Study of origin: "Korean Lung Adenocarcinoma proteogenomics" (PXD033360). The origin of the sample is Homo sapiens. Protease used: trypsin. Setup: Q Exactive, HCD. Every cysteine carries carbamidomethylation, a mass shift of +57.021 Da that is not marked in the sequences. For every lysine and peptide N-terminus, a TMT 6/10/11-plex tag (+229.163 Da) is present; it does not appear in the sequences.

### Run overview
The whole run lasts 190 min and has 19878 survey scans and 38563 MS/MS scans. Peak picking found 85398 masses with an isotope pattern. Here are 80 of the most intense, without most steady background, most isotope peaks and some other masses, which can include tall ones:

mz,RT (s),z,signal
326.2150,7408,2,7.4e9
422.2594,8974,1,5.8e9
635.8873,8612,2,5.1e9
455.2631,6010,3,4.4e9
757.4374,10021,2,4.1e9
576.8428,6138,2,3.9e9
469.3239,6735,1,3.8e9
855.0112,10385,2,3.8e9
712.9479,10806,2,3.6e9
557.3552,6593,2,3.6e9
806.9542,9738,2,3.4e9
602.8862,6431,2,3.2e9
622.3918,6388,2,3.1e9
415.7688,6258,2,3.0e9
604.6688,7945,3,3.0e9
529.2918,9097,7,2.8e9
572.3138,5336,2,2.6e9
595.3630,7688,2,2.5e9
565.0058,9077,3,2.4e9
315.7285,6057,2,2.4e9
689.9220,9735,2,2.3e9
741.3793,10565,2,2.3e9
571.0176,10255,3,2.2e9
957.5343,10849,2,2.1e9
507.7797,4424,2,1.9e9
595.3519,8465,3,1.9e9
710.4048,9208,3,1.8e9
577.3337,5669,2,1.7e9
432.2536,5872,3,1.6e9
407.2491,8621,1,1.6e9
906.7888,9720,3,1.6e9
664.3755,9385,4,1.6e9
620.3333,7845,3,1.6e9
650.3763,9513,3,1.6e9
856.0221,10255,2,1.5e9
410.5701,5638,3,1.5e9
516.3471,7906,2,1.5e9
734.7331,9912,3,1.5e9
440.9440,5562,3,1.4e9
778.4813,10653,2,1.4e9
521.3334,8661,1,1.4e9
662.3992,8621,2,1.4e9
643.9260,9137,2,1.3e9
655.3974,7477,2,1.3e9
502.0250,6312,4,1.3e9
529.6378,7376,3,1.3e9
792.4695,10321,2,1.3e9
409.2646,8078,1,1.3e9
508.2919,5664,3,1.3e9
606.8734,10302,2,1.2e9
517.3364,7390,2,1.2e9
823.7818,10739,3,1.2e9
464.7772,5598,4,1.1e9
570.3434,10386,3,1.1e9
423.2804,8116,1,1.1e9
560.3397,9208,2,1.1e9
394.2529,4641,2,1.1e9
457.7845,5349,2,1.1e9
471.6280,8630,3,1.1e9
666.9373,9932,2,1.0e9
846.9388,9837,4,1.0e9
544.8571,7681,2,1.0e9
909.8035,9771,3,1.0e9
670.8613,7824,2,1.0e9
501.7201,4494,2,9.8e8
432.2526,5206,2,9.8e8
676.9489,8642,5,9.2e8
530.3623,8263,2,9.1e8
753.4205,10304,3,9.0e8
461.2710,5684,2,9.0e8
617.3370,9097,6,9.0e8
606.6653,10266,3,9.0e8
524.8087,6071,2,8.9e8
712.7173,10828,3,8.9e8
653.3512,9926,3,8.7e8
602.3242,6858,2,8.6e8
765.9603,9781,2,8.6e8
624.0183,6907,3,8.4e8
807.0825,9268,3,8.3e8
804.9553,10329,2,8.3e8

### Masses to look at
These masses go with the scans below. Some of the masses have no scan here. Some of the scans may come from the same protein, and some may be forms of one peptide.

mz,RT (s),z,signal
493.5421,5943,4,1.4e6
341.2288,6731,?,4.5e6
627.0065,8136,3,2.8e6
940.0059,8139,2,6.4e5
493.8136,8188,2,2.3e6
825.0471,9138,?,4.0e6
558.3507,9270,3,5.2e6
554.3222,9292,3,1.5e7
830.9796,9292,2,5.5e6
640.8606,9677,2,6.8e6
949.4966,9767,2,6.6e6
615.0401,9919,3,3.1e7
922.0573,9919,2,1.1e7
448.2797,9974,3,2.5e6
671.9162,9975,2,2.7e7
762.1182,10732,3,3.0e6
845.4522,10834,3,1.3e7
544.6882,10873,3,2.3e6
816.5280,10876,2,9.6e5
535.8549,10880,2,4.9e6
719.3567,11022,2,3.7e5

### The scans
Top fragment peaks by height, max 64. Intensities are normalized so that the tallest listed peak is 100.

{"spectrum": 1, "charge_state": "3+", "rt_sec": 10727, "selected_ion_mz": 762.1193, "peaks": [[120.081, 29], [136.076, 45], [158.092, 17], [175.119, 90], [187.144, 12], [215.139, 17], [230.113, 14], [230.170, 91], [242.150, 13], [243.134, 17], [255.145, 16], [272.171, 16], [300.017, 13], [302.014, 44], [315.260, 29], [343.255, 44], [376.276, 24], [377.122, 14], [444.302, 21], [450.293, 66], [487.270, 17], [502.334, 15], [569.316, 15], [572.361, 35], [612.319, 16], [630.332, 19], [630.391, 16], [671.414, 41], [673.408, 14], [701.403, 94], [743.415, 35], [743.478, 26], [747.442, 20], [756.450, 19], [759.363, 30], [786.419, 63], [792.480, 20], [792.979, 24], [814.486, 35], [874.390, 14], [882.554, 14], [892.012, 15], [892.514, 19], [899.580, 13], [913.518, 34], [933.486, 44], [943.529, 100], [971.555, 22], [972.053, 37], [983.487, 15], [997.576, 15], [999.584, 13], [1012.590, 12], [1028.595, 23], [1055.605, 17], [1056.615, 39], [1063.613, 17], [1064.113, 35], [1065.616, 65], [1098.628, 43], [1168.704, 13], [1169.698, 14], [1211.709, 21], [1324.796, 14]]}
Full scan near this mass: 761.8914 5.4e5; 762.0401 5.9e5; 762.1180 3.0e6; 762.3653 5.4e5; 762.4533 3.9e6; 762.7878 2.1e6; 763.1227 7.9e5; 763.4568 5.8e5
Suggested sequence: LTQELEILTDRLQLTLR [99%]
From: Guanylate cyclase soluble subunit beta-1 (GUCY1B1, Q02153)
Labelled peaks:
175.119	y1 +R
502.334	y4 +LTL
630.391	y5 +Q
743.478	y6 +L
899.580	y7 +R
450.293	y7²⁺
671.414	y11²⁺
792.480	y13²⁺ +LE
971.555	y16²⁺ +TQE
343.255	b1 +L
444.302	b2 +T
572.361	b3 +Q
701.403	b4 +E
814.486	b5 +L
943.529	b6 +E
1056.615	b7 +I
1169.698	b8 +L
892.012	b13²⁺
158.092	y1-NH3
882.554	y7-NH3
997.576	y8-NH3
1098.628	y9-NH3
1211.709	y10-NH3
1324.796	y11-NH3
315.260	a1
673.408	a4
756.450	precursor-NH3³⁺
187.144	int LT-CO
215.139	int LT
230.113	int TQ
242.150	int LQ
243.134	int EL
230.170	intact tag
792.979	y13²⁺ M+1
892.514	b13²⁺ M+1
972.053	y16²⁺ M+1

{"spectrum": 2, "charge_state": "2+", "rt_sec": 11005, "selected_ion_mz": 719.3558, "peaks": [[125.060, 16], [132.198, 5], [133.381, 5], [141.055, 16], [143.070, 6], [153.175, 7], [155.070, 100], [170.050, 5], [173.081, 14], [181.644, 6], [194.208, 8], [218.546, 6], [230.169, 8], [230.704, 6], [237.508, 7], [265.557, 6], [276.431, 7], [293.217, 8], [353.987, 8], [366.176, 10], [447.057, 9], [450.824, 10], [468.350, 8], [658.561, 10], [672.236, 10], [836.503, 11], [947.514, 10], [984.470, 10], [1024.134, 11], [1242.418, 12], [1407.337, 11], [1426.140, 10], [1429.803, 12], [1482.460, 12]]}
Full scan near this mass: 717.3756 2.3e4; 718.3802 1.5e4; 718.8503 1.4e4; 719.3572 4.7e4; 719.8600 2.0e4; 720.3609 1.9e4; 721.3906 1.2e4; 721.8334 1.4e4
Suggested sequence: unidentified

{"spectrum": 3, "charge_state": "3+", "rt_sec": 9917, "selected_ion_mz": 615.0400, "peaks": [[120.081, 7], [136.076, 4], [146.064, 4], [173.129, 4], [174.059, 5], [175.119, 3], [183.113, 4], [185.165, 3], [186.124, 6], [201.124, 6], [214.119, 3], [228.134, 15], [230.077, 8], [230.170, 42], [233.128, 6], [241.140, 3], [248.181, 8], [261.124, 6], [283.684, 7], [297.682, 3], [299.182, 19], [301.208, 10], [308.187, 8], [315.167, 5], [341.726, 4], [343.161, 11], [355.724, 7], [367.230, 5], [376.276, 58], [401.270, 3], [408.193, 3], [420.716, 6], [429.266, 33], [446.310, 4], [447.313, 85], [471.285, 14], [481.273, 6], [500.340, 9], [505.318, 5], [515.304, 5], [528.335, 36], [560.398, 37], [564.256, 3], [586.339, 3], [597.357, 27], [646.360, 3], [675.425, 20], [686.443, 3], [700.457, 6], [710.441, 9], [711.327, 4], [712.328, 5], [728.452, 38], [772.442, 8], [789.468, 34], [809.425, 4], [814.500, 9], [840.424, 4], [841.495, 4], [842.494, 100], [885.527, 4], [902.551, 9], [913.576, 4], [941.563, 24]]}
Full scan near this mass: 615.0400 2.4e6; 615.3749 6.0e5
Suggested sequence: AQVSLNVLNDLAK [99%]
From: Utrophin (UTRN, P46939)
Labelled peaks:
376.276	y1 +K
447.313	y2 +A
560.398	y3 +L
675.425	y4 +D
789.468	y5 +N
902.551	y6 +L
301.208	b1 +A
429.266	b2 +Q
528.335	b3 +V
728.452	b5 +SL
842.494	b6 +N
941.563	b7 +V
772.442	y5-NH3
885.527	y6-NH3
597.357	b4-H2O
710.441	b5-H2O
401.270	a2
500.340	a3
700.457	a5
814.500	a6
173.129	int SL-CO
183.113	int SL-H2O
186.124	int NV-CO
201.124	int SL
214.119	int NV
228.134	int QV
230.077	int ND
315.167	int QVS
343.161	int LND
230.170	intact tag

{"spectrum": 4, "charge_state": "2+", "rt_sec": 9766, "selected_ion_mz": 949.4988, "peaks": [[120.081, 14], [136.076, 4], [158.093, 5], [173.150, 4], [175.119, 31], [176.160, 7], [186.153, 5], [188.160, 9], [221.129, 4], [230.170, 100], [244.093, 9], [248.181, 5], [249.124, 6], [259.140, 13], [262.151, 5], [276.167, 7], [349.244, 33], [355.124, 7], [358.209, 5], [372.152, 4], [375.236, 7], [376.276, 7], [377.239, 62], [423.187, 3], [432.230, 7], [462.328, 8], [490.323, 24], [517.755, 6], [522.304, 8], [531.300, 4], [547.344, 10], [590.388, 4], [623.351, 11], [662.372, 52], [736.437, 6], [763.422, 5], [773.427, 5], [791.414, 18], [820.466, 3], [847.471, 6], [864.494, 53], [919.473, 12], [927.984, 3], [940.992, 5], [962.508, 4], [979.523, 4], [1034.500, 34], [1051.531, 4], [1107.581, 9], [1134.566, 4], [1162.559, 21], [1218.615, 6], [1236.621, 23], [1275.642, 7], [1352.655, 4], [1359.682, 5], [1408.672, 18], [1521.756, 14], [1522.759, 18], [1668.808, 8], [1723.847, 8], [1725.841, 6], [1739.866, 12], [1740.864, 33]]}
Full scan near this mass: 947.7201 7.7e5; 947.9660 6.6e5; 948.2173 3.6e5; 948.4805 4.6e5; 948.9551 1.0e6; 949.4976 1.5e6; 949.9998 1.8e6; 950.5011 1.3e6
Suggested sequence: FLGDEQDQITFVTR [99%]
From: E3 ubiquitin-protein ligase HUWE1 (HUWE1, Q7Z6Z7)
Labelled peaks:
175.119	y1 +R
276.167	y2 +T
375.236	y3 +V
522.304	y4 +F
623.351	y5 +T
736.437	y6 +I
864.494	y7 +Q
979.523	y8 +D
1107.581	y9 +Q
1236.621	y10 +E
1408.672	y12 +GD
1521.756	y13 +L
377.239	b1 +F
490.323	b2 +L
547.344	b3 +G
662.372	b4 +D
791.414	b5 +E
919.473	b6 +Q
1034.500	b7 +D
1162.559	b8 +Q
1275.642	b9 +I
158.093	y1-NH3
259.140	y2-NH3
358.209	y3-NH3
847.471	y7-NH3
1218.615	y10-H2O
349.244	a1
462.328	a2
763.422	a5
1134.566	a8
940.992	precursor-NH3²⁺
221.129	int TF-CO
244.093	int QD
249.124	int TF
372.152	int QDQ
120.081	F immonium
230.170	intact tag
1522.759	y13 M+1

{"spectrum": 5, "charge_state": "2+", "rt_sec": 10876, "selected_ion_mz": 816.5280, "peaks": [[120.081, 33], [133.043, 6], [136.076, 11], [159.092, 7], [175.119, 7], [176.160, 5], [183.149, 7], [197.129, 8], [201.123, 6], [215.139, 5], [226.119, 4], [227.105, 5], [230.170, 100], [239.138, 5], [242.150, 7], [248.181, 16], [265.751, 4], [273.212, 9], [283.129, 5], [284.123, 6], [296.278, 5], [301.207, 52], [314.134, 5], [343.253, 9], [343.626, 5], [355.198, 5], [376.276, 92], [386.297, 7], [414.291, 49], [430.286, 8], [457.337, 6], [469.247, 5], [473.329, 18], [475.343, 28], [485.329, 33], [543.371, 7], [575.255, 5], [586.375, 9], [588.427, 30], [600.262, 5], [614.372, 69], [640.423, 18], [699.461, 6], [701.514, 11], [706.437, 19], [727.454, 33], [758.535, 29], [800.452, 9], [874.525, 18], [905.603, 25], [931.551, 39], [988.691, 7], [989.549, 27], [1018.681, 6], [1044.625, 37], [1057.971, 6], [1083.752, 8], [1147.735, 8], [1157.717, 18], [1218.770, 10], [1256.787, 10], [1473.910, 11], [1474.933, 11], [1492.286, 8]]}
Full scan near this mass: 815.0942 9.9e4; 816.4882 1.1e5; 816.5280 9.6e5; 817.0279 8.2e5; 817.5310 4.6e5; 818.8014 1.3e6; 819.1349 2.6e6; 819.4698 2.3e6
Suggested sequence: ALAELFGLLVK [99%]
From: E3 ubiquitin-protein ligase HUWE1 (HUWE1, Q7Z6Z7)
Labelled peaks:
376.276	y1 +K
475.343	y2 +V
588.427	y3 +L
701.514	y4 +L
758.535	y5 +G
905.603	y6 +F
1018.681	y7 +L
1147.735	y8 +E
1218.770	y9 +A
301.207	b1 +A
414.291	b2 +L
485.329	b3 +A
614.372	b4 +E
727.454	b5 +L
874.525	b6 +F
931.551	b7 +G
1044.625	b8 +L
1157.717	b9 +L
1256.787	b10 +V
273.212	a1
386.297	a2
457.337	a3
586.375	a4
699.461	a5
120.081	F immonium
230.170	intact tag

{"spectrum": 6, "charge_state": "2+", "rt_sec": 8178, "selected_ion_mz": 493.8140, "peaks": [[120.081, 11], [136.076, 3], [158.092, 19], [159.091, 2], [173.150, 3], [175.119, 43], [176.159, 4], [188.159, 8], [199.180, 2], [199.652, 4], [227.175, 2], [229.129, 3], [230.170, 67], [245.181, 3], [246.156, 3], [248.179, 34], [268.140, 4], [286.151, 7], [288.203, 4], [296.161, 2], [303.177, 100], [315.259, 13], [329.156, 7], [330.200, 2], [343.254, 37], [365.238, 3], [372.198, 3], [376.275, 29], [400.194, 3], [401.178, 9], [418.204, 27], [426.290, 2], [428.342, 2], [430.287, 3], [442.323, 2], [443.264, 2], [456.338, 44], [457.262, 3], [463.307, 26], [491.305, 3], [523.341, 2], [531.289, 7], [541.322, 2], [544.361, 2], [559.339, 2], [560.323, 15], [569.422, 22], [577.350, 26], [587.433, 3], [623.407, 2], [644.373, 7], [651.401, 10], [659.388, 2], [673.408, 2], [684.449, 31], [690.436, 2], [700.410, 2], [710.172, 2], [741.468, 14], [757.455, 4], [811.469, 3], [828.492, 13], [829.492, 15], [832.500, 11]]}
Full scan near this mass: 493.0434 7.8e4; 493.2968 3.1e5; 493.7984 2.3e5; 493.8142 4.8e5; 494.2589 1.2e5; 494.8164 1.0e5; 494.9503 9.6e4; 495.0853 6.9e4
Suggested sequence: LLLN[Deamidated]GAR [99%]
From: E3 ubiquitin-protein ligase HUWE1 (HUWE1, Q7Z6Z7)
Labelled peaks:
175.119	y1 +R
246.156	y2 +A
303.177	y3 +G
418.204	y4 +N[Deamidated]
531.289	y5 +L
644.373	y6 +L
343.254	b1 +L
456.338	b2 +L
569.422	b3 +L
684.449	b4 +N[Deamidated]
741.468	b5 +G
158.092	y1-NH3
229.129	y2-NH3
286.151	y3-NH3
400.194	y4-H2O
401.178	y4-NH3
315.259	a1
428.342	a2
199.180	int LL-CO
227.175	int LL
230.170	intact tag

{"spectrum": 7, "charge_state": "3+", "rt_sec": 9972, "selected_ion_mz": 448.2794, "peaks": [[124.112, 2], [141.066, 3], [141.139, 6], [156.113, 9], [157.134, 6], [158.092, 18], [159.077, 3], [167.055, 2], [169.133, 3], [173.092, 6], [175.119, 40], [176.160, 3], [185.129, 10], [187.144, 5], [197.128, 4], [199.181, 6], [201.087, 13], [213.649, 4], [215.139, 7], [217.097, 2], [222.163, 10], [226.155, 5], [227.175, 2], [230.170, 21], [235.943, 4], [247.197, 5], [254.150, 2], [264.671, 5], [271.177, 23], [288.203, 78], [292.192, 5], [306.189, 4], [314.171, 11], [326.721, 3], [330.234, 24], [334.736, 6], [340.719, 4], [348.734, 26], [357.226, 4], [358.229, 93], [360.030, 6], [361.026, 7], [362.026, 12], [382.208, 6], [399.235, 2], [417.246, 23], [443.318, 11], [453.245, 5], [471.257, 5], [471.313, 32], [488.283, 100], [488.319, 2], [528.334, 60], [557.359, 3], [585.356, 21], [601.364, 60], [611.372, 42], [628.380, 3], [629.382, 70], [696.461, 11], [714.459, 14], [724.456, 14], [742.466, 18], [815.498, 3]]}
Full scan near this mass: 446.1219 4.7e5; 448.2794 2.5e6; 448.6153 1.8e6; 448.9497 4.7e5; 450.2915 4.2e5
Suggested sequence: QIGTLLAELR [99%]
From: E3 ubiquitin-protein ligase HUWE1 (HUWE1, Q7Z6Z7)
Labelled peaks:
175.119	y1 +R
288.203	y2 +L
417.246	y3 +E
488.283	y4 +A
601.364	y5 +L
815.498	y7 +TL
358.229	b1 +Q
471.313	b2 +I
528.334	b3 +G
629.382	b4 +T
742.466	b5 +L
158.092	y1-NH3
271.177	y2-NH3
399.235	y3-H2O
471.257	y4-NH3
611.372	b4-H2O
724.456	b5-H2O
330.234	a1
443.318	a2
141.066	int GT-H2O
157.134	int LA-CO
159.077	int GT
173.092	int AE-CO
185.129	int LA
187.144	int TL-CO
197.128	int TL-H2O
199.181	int LL-CO
201.087	int AE
215.139	int TL
227.175	int LL
314.171	int LAE
230.170	intact tag

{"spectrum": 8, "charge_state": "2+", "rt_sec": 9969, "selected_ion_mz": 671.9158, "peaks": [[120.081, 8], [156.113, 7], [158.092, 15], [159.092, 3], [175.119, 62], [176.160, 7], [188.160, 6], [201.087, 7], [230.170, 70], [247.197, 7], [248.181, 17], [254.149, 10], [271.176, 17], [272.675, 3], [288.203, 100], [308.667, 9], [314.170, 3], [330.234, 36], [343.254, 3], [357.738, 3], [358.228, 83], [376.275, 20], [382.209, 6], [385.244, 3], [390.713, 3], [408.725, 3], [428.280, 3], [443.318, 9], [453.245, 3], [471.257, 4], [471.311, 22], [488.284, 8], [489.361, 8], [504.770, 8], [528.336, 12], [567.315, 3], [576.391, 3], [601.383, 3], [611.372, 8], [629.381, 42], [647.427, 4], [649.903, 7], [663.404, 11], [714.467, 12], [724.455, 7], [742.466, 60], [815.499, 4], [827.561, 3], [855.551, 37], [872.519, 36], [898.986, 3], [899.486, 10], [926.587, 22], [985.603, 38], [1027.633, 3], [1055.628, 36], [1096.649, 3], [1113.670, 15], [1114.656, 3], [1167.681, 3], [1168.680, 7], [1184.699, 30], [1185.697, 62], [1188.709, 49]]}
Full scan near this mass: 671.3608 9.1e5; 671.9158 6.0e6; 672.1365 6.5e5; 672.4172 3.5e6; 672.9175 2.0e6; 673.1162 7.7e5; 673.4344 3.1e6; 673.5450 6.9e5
The same neutral mass as scan 7, in a different charge state and at about the same time. The peaks in common include that scan's b2, b3, b4, b5, y1, y2, y4 and y7.
Suggested sequence: QIGTLLAELR [99%]
From: E3 ubiquitin-protein ligase HUWE1 (HUWE1, Q7Z6Z7)
Labelled peaks:
175.119	y1 +R
288.203	y2 +L
488.284	y4 +AE
815.499	y7 +TLL
872.519	y8 +G
985.603	y9 +I
358.228	b1 +Q
471.311	b2 +I
528.336	b3 +G
629.381	b4 +T
742.466	b5 +L
855.551	b6 +L
926.587	b7 +A
1055.628	b8 +E
158.092	y1-NH3
271.176	y2-NH3
471.257	y4-NH3
611.372	b4-H2O
724.455	b5-H2O
330.234	a1
443.318	a2
601.383	a4
714.467	a5
827.561	a6
1027.633	a8
663.404	precursor-NH3²⁺
201.087	int AE
314.170	int LAE
385.244	int IGTL
230.170	intact tag

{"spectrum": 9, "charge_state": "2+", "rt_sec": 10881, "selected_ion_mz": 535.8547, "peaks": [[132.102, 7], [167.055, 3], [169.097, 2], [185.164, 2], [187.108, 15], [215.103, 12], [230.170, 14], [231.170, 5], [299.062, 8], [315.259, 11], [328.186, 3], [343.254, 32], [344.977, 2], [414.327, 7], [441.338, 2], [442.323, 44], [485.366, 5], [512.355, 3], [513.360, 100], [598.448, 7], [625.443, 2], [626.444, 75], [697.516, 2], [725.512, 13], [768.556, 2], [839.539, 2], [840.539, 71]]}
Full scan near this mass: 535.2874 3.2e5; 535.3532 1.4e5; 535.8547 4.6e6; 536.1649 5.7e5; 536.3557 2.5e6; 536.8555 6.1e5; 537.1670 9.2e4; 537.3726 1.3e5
Suggested sequence: LVAIVDVI [99%]
From: Large ribosomal subunit protein eL14 (RPL14, P50914)
Labelled peaks:
132.102	y1 +I
231.170	y2 +V
343.254	b1 +L
442.323	b2 +V
513.360	b3 +A
626.444	b4 +I
725.512	b5 +V
840.539	b6 +D
328.186	y3-H2O
315.259	a1
414.327	a2
485.366	a3
598.448	a4
697.516	a5
187.108	int VD-CO
215.103	int VD
230.170	intact tag

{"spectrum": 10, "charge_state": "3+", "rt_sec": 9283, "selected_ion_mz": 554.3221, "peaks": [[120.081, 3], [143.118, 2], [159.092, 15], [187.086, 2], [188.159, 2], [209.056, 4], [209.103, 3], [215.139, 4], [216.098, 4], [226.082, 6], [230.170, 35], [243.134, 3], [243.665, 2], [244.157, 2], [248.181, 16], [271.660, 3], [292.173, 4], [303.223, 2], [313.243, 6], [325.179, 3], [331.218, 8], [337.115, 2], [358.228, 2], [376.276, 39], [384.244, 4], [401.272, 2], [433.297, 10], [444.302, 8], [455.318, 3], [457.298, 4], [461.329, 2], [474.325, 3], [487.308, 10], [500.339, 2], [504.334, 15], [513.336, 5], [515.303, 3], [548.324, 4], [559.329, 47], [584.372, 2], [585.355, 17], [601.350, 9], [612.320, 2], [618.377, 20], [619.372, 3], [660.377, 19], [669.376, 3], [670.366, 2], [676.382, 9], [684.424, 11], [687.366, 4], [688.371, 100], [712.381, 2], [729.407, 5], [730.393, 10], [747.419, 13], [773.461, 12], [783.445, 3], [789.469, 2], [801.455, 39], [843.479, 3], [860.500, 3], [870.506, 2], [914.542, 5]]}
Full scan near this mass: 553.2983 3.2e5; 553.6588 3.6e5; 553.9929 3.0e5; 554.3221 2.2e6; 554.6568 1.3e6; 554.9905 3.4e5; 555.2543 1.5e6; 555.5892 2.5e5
Suggested sequence: TLDEILENQK [99%]
From: Utrophin (UTRN, P46939)
Labelled peaks:
376.276	y1 +K
504.334	y2 +Q
618.377	y3 +N
747.419	y4 +E
860.500	y5 +L
331.218	b1 +T
444.302	b2 +L
559.329	b3 +D
688.371	b4 +E
801.455	b5 +I
914.542	b6 +L
487.308	y2-NH3
244.157	y2-NH3²⁺
601.350	y3-NH3
729.407	y4-H2O
730.393	y4-NH3
843.479	y5-NH3
670.366	b4-H2O
783.445	b5-H2O
303.223	a1
660.377	a4
773.461	a5
548.324	precursor-H2O³⁺
215.139	int EI-CO
243.134	int EI
230.170	intact tag

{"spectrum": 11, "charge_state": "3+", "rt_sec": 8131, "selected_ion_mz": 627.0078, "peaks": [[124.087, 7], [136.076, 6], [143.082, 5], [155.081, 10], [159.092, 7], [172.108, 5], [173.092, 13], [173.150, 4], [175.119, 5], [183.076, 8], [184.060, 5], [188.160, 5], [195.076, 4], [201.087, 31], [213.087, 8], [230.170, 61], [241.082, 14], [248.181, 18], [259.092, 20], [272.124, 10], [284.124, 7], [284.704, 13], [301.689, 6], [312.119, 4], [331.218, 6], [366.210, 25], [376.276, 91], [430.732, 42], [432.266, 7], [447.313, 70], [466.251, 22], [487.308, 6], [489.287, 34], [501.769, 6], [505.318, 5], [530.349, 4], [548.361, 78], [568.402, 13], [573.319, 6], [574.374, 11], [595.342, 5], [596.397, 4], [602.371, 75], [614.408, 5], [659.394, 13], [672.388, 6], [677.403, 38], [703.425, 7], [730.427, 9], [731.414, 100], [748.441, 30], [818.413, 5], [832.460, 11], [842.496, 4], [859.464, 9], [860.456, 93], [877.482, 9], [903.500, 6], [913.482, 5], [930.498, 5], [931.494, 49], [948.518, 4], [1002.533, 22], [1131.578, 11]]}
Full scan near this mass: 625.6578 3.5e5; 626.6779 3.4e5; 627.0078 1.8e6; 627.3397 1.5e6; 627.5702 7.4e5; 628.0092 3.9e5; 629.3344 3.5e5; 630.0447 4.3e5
Suggested sequence: TTGLEEAAEAETAK [99%]
From: SRSF protein kinase 2 (SRPK2, P78362)
Labelled peaks:
376.276	y1 +K
447.313	y2 +A
548.361	y3 +T
677.403	y4 +E
748.441	y5 +A
877.482	y6 +E
948.518	y7 +A
331.218	b1 +T
432.266	b2 +T
489.287	b3 +G
602.371	b4 +L
731.414	b5 +E
860.456	b6 +E
931.494	b7 +A
1002.533	b8 +A
1131.578	b9 +E
530.349	y3-H2O
659.394	y4-H2O
730.427	y5-H2O
366.210	y5-NH3²⁺
859.464	y6-H2O
430.732	y6-NH3²⁺
466.251	y7-NH3²⁺
501.769	y8-NH3²⁺
913.482	b7-H2O
574.374	a4
832.460	a6
903.500	a7
143.082	int AA
155.081	int TA-H2O
173.092	int TA
183.076	int EA-H2O
201.087	int EA
241.082	int EE-H2O
259.092	int EE
272.124	int EAA
230.170	intact tag

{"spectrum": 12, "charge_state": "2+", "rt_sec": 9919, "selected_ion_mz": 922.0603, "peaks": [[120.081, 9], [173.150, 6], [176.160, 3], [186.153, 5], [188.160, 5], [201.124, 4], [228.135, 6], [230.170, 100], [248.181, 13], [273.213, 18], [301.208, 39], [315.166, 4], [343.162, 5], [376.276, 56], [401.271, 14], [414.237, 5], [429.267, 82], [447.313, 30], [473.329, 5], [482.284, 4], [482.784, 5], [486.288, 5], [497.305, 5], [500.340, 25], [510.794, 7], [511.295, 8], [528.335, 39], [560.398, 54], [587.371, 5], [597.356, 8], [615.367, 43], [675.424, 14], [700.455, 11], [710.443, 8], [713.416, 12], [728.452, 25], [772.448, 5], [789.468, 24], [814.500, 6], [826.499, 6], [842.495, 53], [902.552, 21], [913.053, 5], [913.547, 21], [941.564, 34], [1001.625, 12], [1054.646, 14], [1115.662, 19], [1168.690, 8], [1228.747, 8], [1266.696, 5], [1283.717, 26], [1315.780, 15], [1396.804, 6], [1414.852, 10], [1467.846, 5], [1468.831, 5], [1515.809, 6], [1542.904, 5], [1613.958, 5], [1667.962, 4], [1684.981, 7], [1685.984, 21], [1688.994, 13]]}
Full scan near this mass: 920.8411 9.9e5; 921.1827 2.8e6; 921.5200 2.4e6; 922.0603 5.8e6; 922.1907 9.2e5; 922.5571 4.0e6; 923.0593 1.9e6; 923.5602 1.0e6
The same neutral mass as scan 3, in a different charge state and at about the same time. The peaks in common include that scan's b6, b7, y1, y2, y3, y4, y5 and y6.
Suggested sequence: AQVSLNVLNDLAK [99%]
From: Utrophin (UTRN, P46939)
Labelled peaks:
376.276	y1 +K
447.313	y2 +A
560.398	y3 +L
675.424	y4 +D
789.468	y5 +N
902.552	y6 +L
1001.625	y7 +V
1115.662	y8 +N
1228.747	y9 +L
1315.780	y10 +S
1414.852	y11 +V
1542.904	y12 +Q
301.208	b1 +A
429.267	b2 +Q
528.335	b3 +V
615.367	b4 +S
728.452	b5 +L
842.495	b6 +N
941.564	b7 +V
1054.646	b8 +L
1168.690	b9 +N
1283.717	b10 +D
1396.804	b11 +L
1467.846	b12 +A
772.448	y5-NH3
597.356	b4-H2O
710.443	b5-H2O
1266.696	b10-NH3
273.213	a1
401.271	a2
500.340	a3
587.371	a4
700.455	a5
814.500	a6
913.053	precursor-H2O²⁺
913.547	precursor-NH3²⁺
201.124	int SL
228.135	int QV
315.166	int QVS
343.162	int LND
414.237	int VSLN
230.170	intact tag

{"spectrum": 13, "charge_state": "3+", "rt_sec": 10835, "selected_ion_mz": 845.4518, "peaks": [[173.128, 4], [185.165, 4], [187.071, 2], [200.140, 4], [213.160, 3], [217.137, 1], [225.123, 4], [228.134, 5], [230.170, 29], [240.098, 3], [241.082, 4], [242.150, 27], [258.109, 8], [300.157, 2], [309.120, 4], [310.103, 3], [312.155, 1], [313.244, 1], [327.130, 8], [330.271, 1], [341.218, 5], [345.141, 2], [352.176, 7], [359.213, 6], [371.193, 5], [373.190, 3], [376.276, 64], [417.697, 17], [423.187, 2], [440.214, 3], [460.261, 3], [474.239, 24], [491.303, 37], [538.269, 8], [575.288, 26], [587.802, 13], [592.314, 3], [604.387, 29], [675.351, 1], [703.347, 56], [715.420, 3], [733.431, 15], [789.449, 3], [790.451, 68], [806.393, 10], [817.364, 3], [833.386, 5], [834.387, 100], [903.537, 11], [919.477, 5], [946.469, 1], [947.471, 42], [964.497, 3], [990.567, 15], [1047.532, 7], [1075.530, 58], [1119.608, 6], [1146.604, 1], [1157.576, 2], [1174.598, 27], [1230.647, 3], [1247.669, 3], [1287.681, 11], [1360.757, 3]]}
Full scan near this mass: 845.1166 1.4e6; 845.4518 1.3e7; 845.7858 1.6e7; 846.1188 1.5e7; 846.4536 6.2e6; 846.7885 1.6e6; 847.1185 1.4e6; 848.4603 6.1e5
Suggested sequence: ETDQMLQVLQESLGELDK [99%]
From: Utrophin (UTRN, P46939)
Labelled peaks:
376.276	y1 +K
491.303	y2 +D
604.387	y3 +L
733.431	y4 +E
790.451	y5 +G
903.537	y6 +L
990.567	y7 +S
1119.608	y8 +E
1247.669	y9 +Q
1360.757	y10 +L
359.213	b1 +E
460.261	b2 +T
575.288	b3 +D
703.347	b4 +Q
834.387	b5 +M
947.471	b6 +L
1075.530	b7 +Q
1174.598	b8 +V
1287.681	b9 +L
715.420	y4-H2O
1230.647	y9-NH3
817.364	b5-NH3
1157.576	b8-NH3
675.351	a4
806.393	a5
919.477	a6
1047.532	a7
1146.604	a8
185.165	int VL-CO
187.071	int GE
200.140	int QV-CO
213.160	int VL
228.134	int QV
240.098	int QE-H2O
242.150	int LQ
258.109	int QE
300.157	int LGE
327.130	int TDQ-H2O
341.218	int LQV
345.141	int TDQ
371.193	int LQE
373.190	int QML
230.170	intact tag

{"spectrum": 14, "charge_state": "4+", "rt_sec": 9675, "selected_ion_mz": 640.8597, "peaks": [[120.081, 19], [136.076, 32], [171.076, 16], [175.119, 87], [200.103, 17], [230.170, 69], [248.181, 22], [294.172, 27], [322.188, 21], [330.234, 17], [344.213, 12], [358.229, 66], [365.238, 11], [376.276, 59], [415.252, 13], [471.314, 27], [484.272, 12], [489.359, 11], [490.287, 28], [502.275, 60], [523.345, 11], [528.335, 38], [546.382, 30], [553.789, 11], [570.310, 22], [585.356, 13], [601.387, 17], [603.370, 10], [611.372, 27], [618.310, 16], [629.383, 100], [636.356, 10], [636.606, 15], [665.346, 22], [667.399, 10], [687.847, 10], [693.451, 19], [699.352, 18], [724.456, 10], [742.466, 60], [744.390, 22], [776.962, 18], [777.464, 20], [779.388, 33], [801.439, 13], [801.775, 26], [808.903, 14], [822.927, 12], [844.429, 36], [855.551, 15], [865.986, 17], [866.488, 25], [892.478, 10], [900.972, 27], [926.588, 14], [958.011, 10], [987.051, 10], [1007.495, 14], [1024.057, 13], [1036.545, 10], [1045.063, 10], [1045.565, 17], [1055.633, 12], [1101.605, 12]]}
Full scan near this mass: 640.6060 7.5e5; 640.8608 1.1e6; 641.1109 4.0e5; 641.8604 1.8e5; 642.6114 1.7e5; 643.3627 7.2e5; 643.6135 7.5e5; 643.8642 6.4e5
Suggested sequence: QIGTLLAELREYNLEQQRR picked at isotope +1 [99%]
From: E3 ubiquitin-protein ligase HUWE1 (HUWE1, Q7Z6Z7)
Labelled peaks:
175.119	y1 +R
294.172	y4²⁺ +QQR
553.789	y8²⁺
618.310	y9²⁺ +E
502.275	y11³⁺ +LR
1045.063	y17²⁺
1101.605	y18²⁺ +I
358.229	b1 +Q
471.314	b2 +I
528.335	b3 +G
629.383	b4 +T
742.466	b5 +L
855.551	b6 +L
926.588	b7 +A
1055.633	b8 +E
865.986	b13²⁺
987.051	b15²⁺ +LE
570.310	y4-NH3
699.352	y5-NH3
687.847	y10-NH3²⁺
744.390	y11-NH3²⁺
844.429	y13-NH3²⁺
900.972	y14-NH3²⁺
1036.545	y17-NH3²⁺
611.372	b4-H2O
724.456	b5-H2O
330.234	a1
601.387	a4
636.356	precursor-NH3⁴⁺
136.076	Y immonium
230.170	intact tag
636.606	precursor-NH3⁴⁺ M+1
866.488	b13²⁺ M+1
1045.565	y17²⁺ M+1

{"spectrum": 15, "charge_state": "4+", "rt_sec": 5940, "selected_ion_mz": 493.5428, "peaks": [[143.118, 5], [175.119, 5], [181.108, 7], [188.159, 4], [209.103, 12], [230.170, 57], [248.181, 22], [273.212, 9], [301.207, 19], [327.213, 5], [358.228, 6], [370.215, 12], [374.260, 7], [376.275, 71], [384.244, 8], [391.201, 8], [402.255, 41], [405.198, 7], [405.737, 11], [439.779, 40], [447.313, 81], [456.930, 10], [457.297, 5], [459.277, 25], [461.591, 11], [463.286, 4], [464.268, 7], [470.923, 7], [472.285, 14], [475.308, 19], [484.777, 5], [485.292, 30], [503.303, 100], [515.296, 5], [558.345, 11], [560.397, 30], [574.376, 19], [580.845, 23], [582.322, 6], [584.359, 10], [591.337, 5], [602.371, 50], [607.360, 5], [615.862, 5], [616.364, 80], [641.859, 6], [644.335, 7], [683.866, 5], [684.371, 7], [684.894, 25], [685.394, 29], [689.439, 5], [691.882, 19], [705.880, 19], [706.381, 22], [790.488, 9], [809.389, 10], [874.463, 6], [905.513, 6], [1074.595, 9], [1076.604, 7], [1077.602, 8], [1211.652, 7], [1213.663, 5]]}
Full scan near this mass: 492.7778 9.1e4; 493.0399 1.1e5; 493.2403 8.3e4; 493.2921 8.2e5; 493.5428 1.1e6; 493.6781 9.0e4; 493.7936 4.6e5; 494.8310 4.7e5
Suggested sequence: ATTVHAVRDTELAK picked at isotope +1 [99%]
From: Patatin-like phospholipase domain-containing protein 6 (PNPLA6, Q8IY17)
Labelled peaks:
376.275	y1 +K
447.313	y2 +A
560.397	y3 +L
689.439	y4 +E
790.488	y5 +T
905.513	y6 +D
580.845	y8²⁺ +VR
616.364	y9²⁺ +A
684.894	y10²⁺ +H
456.930	y10³⁺
301.207	b1 +A
402.255	b2 +T
503.303	b3 +T
602.371	b4 +V
370.215	b5²⁺ +H
405.737	b6²⁺ +A
705.880	b11²⁺
470.923	b11³⁺
607.360	y9-H2O²⁺
384.244	b2-H2O
485.292	b3-H2O
584.359	b4-H2O
582.322	b9-NH3²⁺
273.212	a1
374.260	a2
475.308	a3
574.376	a4
181.108	int HA-CO
209.103	int HA
327.213	int AVR
230.170	intact tag
685.394	y10²⁺ M+1
706.381	b11²⁺ M+1

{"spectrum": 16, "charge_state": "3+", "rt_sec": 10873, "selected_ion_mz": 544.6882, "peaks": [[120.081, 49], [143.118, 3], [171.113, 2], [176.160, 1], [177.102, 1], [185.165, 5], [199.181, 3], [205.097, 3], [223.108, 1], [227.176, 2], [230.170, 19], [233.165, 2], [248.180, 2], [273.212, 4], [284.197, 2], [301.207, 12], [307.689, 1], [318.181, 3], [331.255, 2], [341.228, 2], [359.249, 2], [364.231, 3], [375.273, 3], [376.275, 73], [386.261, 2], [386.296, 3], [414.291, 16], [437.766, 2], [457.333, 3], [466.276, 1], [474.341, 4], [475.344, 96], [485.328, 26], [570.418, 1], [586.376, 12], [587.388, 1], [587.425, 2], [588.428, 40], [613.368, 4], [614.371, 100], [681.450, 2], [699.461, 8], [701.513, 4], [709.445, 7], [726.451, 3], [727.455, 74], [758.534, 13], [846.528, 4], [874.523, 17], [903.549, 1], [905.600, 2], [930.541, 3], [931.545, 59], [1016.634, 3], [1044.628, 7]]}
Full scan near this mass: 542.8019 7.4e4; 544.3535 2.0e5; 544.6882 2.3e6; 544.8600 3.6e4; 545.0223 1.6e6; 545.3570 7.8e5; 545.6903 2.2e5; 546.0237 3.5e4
Same neutral mass as scan 5, at another charge and at about the same time. Shared peaks include that scan's b7, b8, y1, y2, y3, y4, y5 and y6.
Suggested sequence: ALAELFGLLVK [99%]
From: E3 ubiquitin-protein ligase HUWE1 (HUWE1, Q7Z6Z7)
Labelled peaks:
376.275	y1 +K
475.344	y2 +V
588.428	y3 +L
701.513	y4 +L
758.534	y5 +G
905.600	y6 +F
301.207	b1 +A
414.291	b2 +L
485.328	b3 +A
614.371	b4 +E
727.455	b5 +L
874.523	b6 +F
931.545	b7 +G
1044.628	b8 +L
359.249	y1-NH3
570.418	y3-H2O
709.445	b5-H2O
273.212	a1
386.296	a2
457.333	a3
586.376	a4
699.461	a5
846.528	a6
903.549	a7
1016.634	a8
143.118	int GL-CO
171.113	int GL
177.102	int FG-CO
199.181	int LL-CO
205.097	int FG
227.176	int LL
284.197	int GLL
318.181	int LFG
120.081	F immonium
230.170	intact tag

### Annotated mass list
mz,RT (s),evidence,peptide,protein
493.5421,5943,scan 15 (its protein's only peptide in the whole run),ATTVHAVRDTELAK picked at isotope +1,PNPLA6 (rests on one peptide)
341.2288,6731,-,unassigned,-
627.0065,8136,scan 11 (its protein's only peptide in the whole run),TTGLEEAAEAETAK,SRPK2 (rests on one peptide)
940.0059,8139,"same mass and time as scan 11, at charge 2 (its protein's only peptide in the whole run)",TTGLEEAAEAETAK,SRPK2 (rests on one peptide)
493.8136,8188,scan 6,LLLN[Deamidated]GAR,HUWE1
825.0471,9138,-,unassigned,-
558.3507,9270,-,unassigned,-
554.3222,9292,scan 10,TLDEILENQK,UTRN
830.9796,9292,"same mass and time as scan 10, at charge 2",TLDEILENQK,UTRN
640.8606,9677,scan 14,QIGTLLAELREYNLEQQRR picked at isotope +1,HUWE1
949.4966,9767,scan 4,FLGDEQDQITFVTR,HUWE1
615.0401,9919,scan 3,AQVSLNVLNDLAK,UTRN
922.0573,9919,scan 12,AQVSLNVLNDLAK,UTRN
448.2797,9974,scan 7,QIGTLLAELR,HUWE1
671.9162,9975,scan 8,QIGTLLAELR,HUWE1
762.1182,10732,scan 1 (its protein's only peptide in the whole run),LTQELEILTDRLQLTLR,GUCY1B1 (rests on one peptide)
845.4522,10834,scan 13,ETDQMLQVLQESLGELDK,UTRN
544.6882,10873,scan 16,ALAELFGLLVK,HUWE1
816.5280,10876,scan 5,ALAELFGLLVK,HUWE1
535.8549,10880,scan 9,LVAIVDVI,RPL14
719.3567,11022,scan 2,unassigned,-

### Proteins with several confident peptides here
- Scans 3, 10, 12 and 13: 3 peptides of Utrophin (UTRN, P46939). These scans cover residues 930-942, 952-961 and 1341-1358 of its 3433 residues.
- Scans 4, 5, 6, 7, 8, 14 and 16: 5 peptides of E3 ubiquitin-protein ligase HUWE1 (HUWE1, Q7Z6Z7). These scans cover residues 418-431, 1062-1072, 3622-3628 and 3637-3655 of its 4374 residues.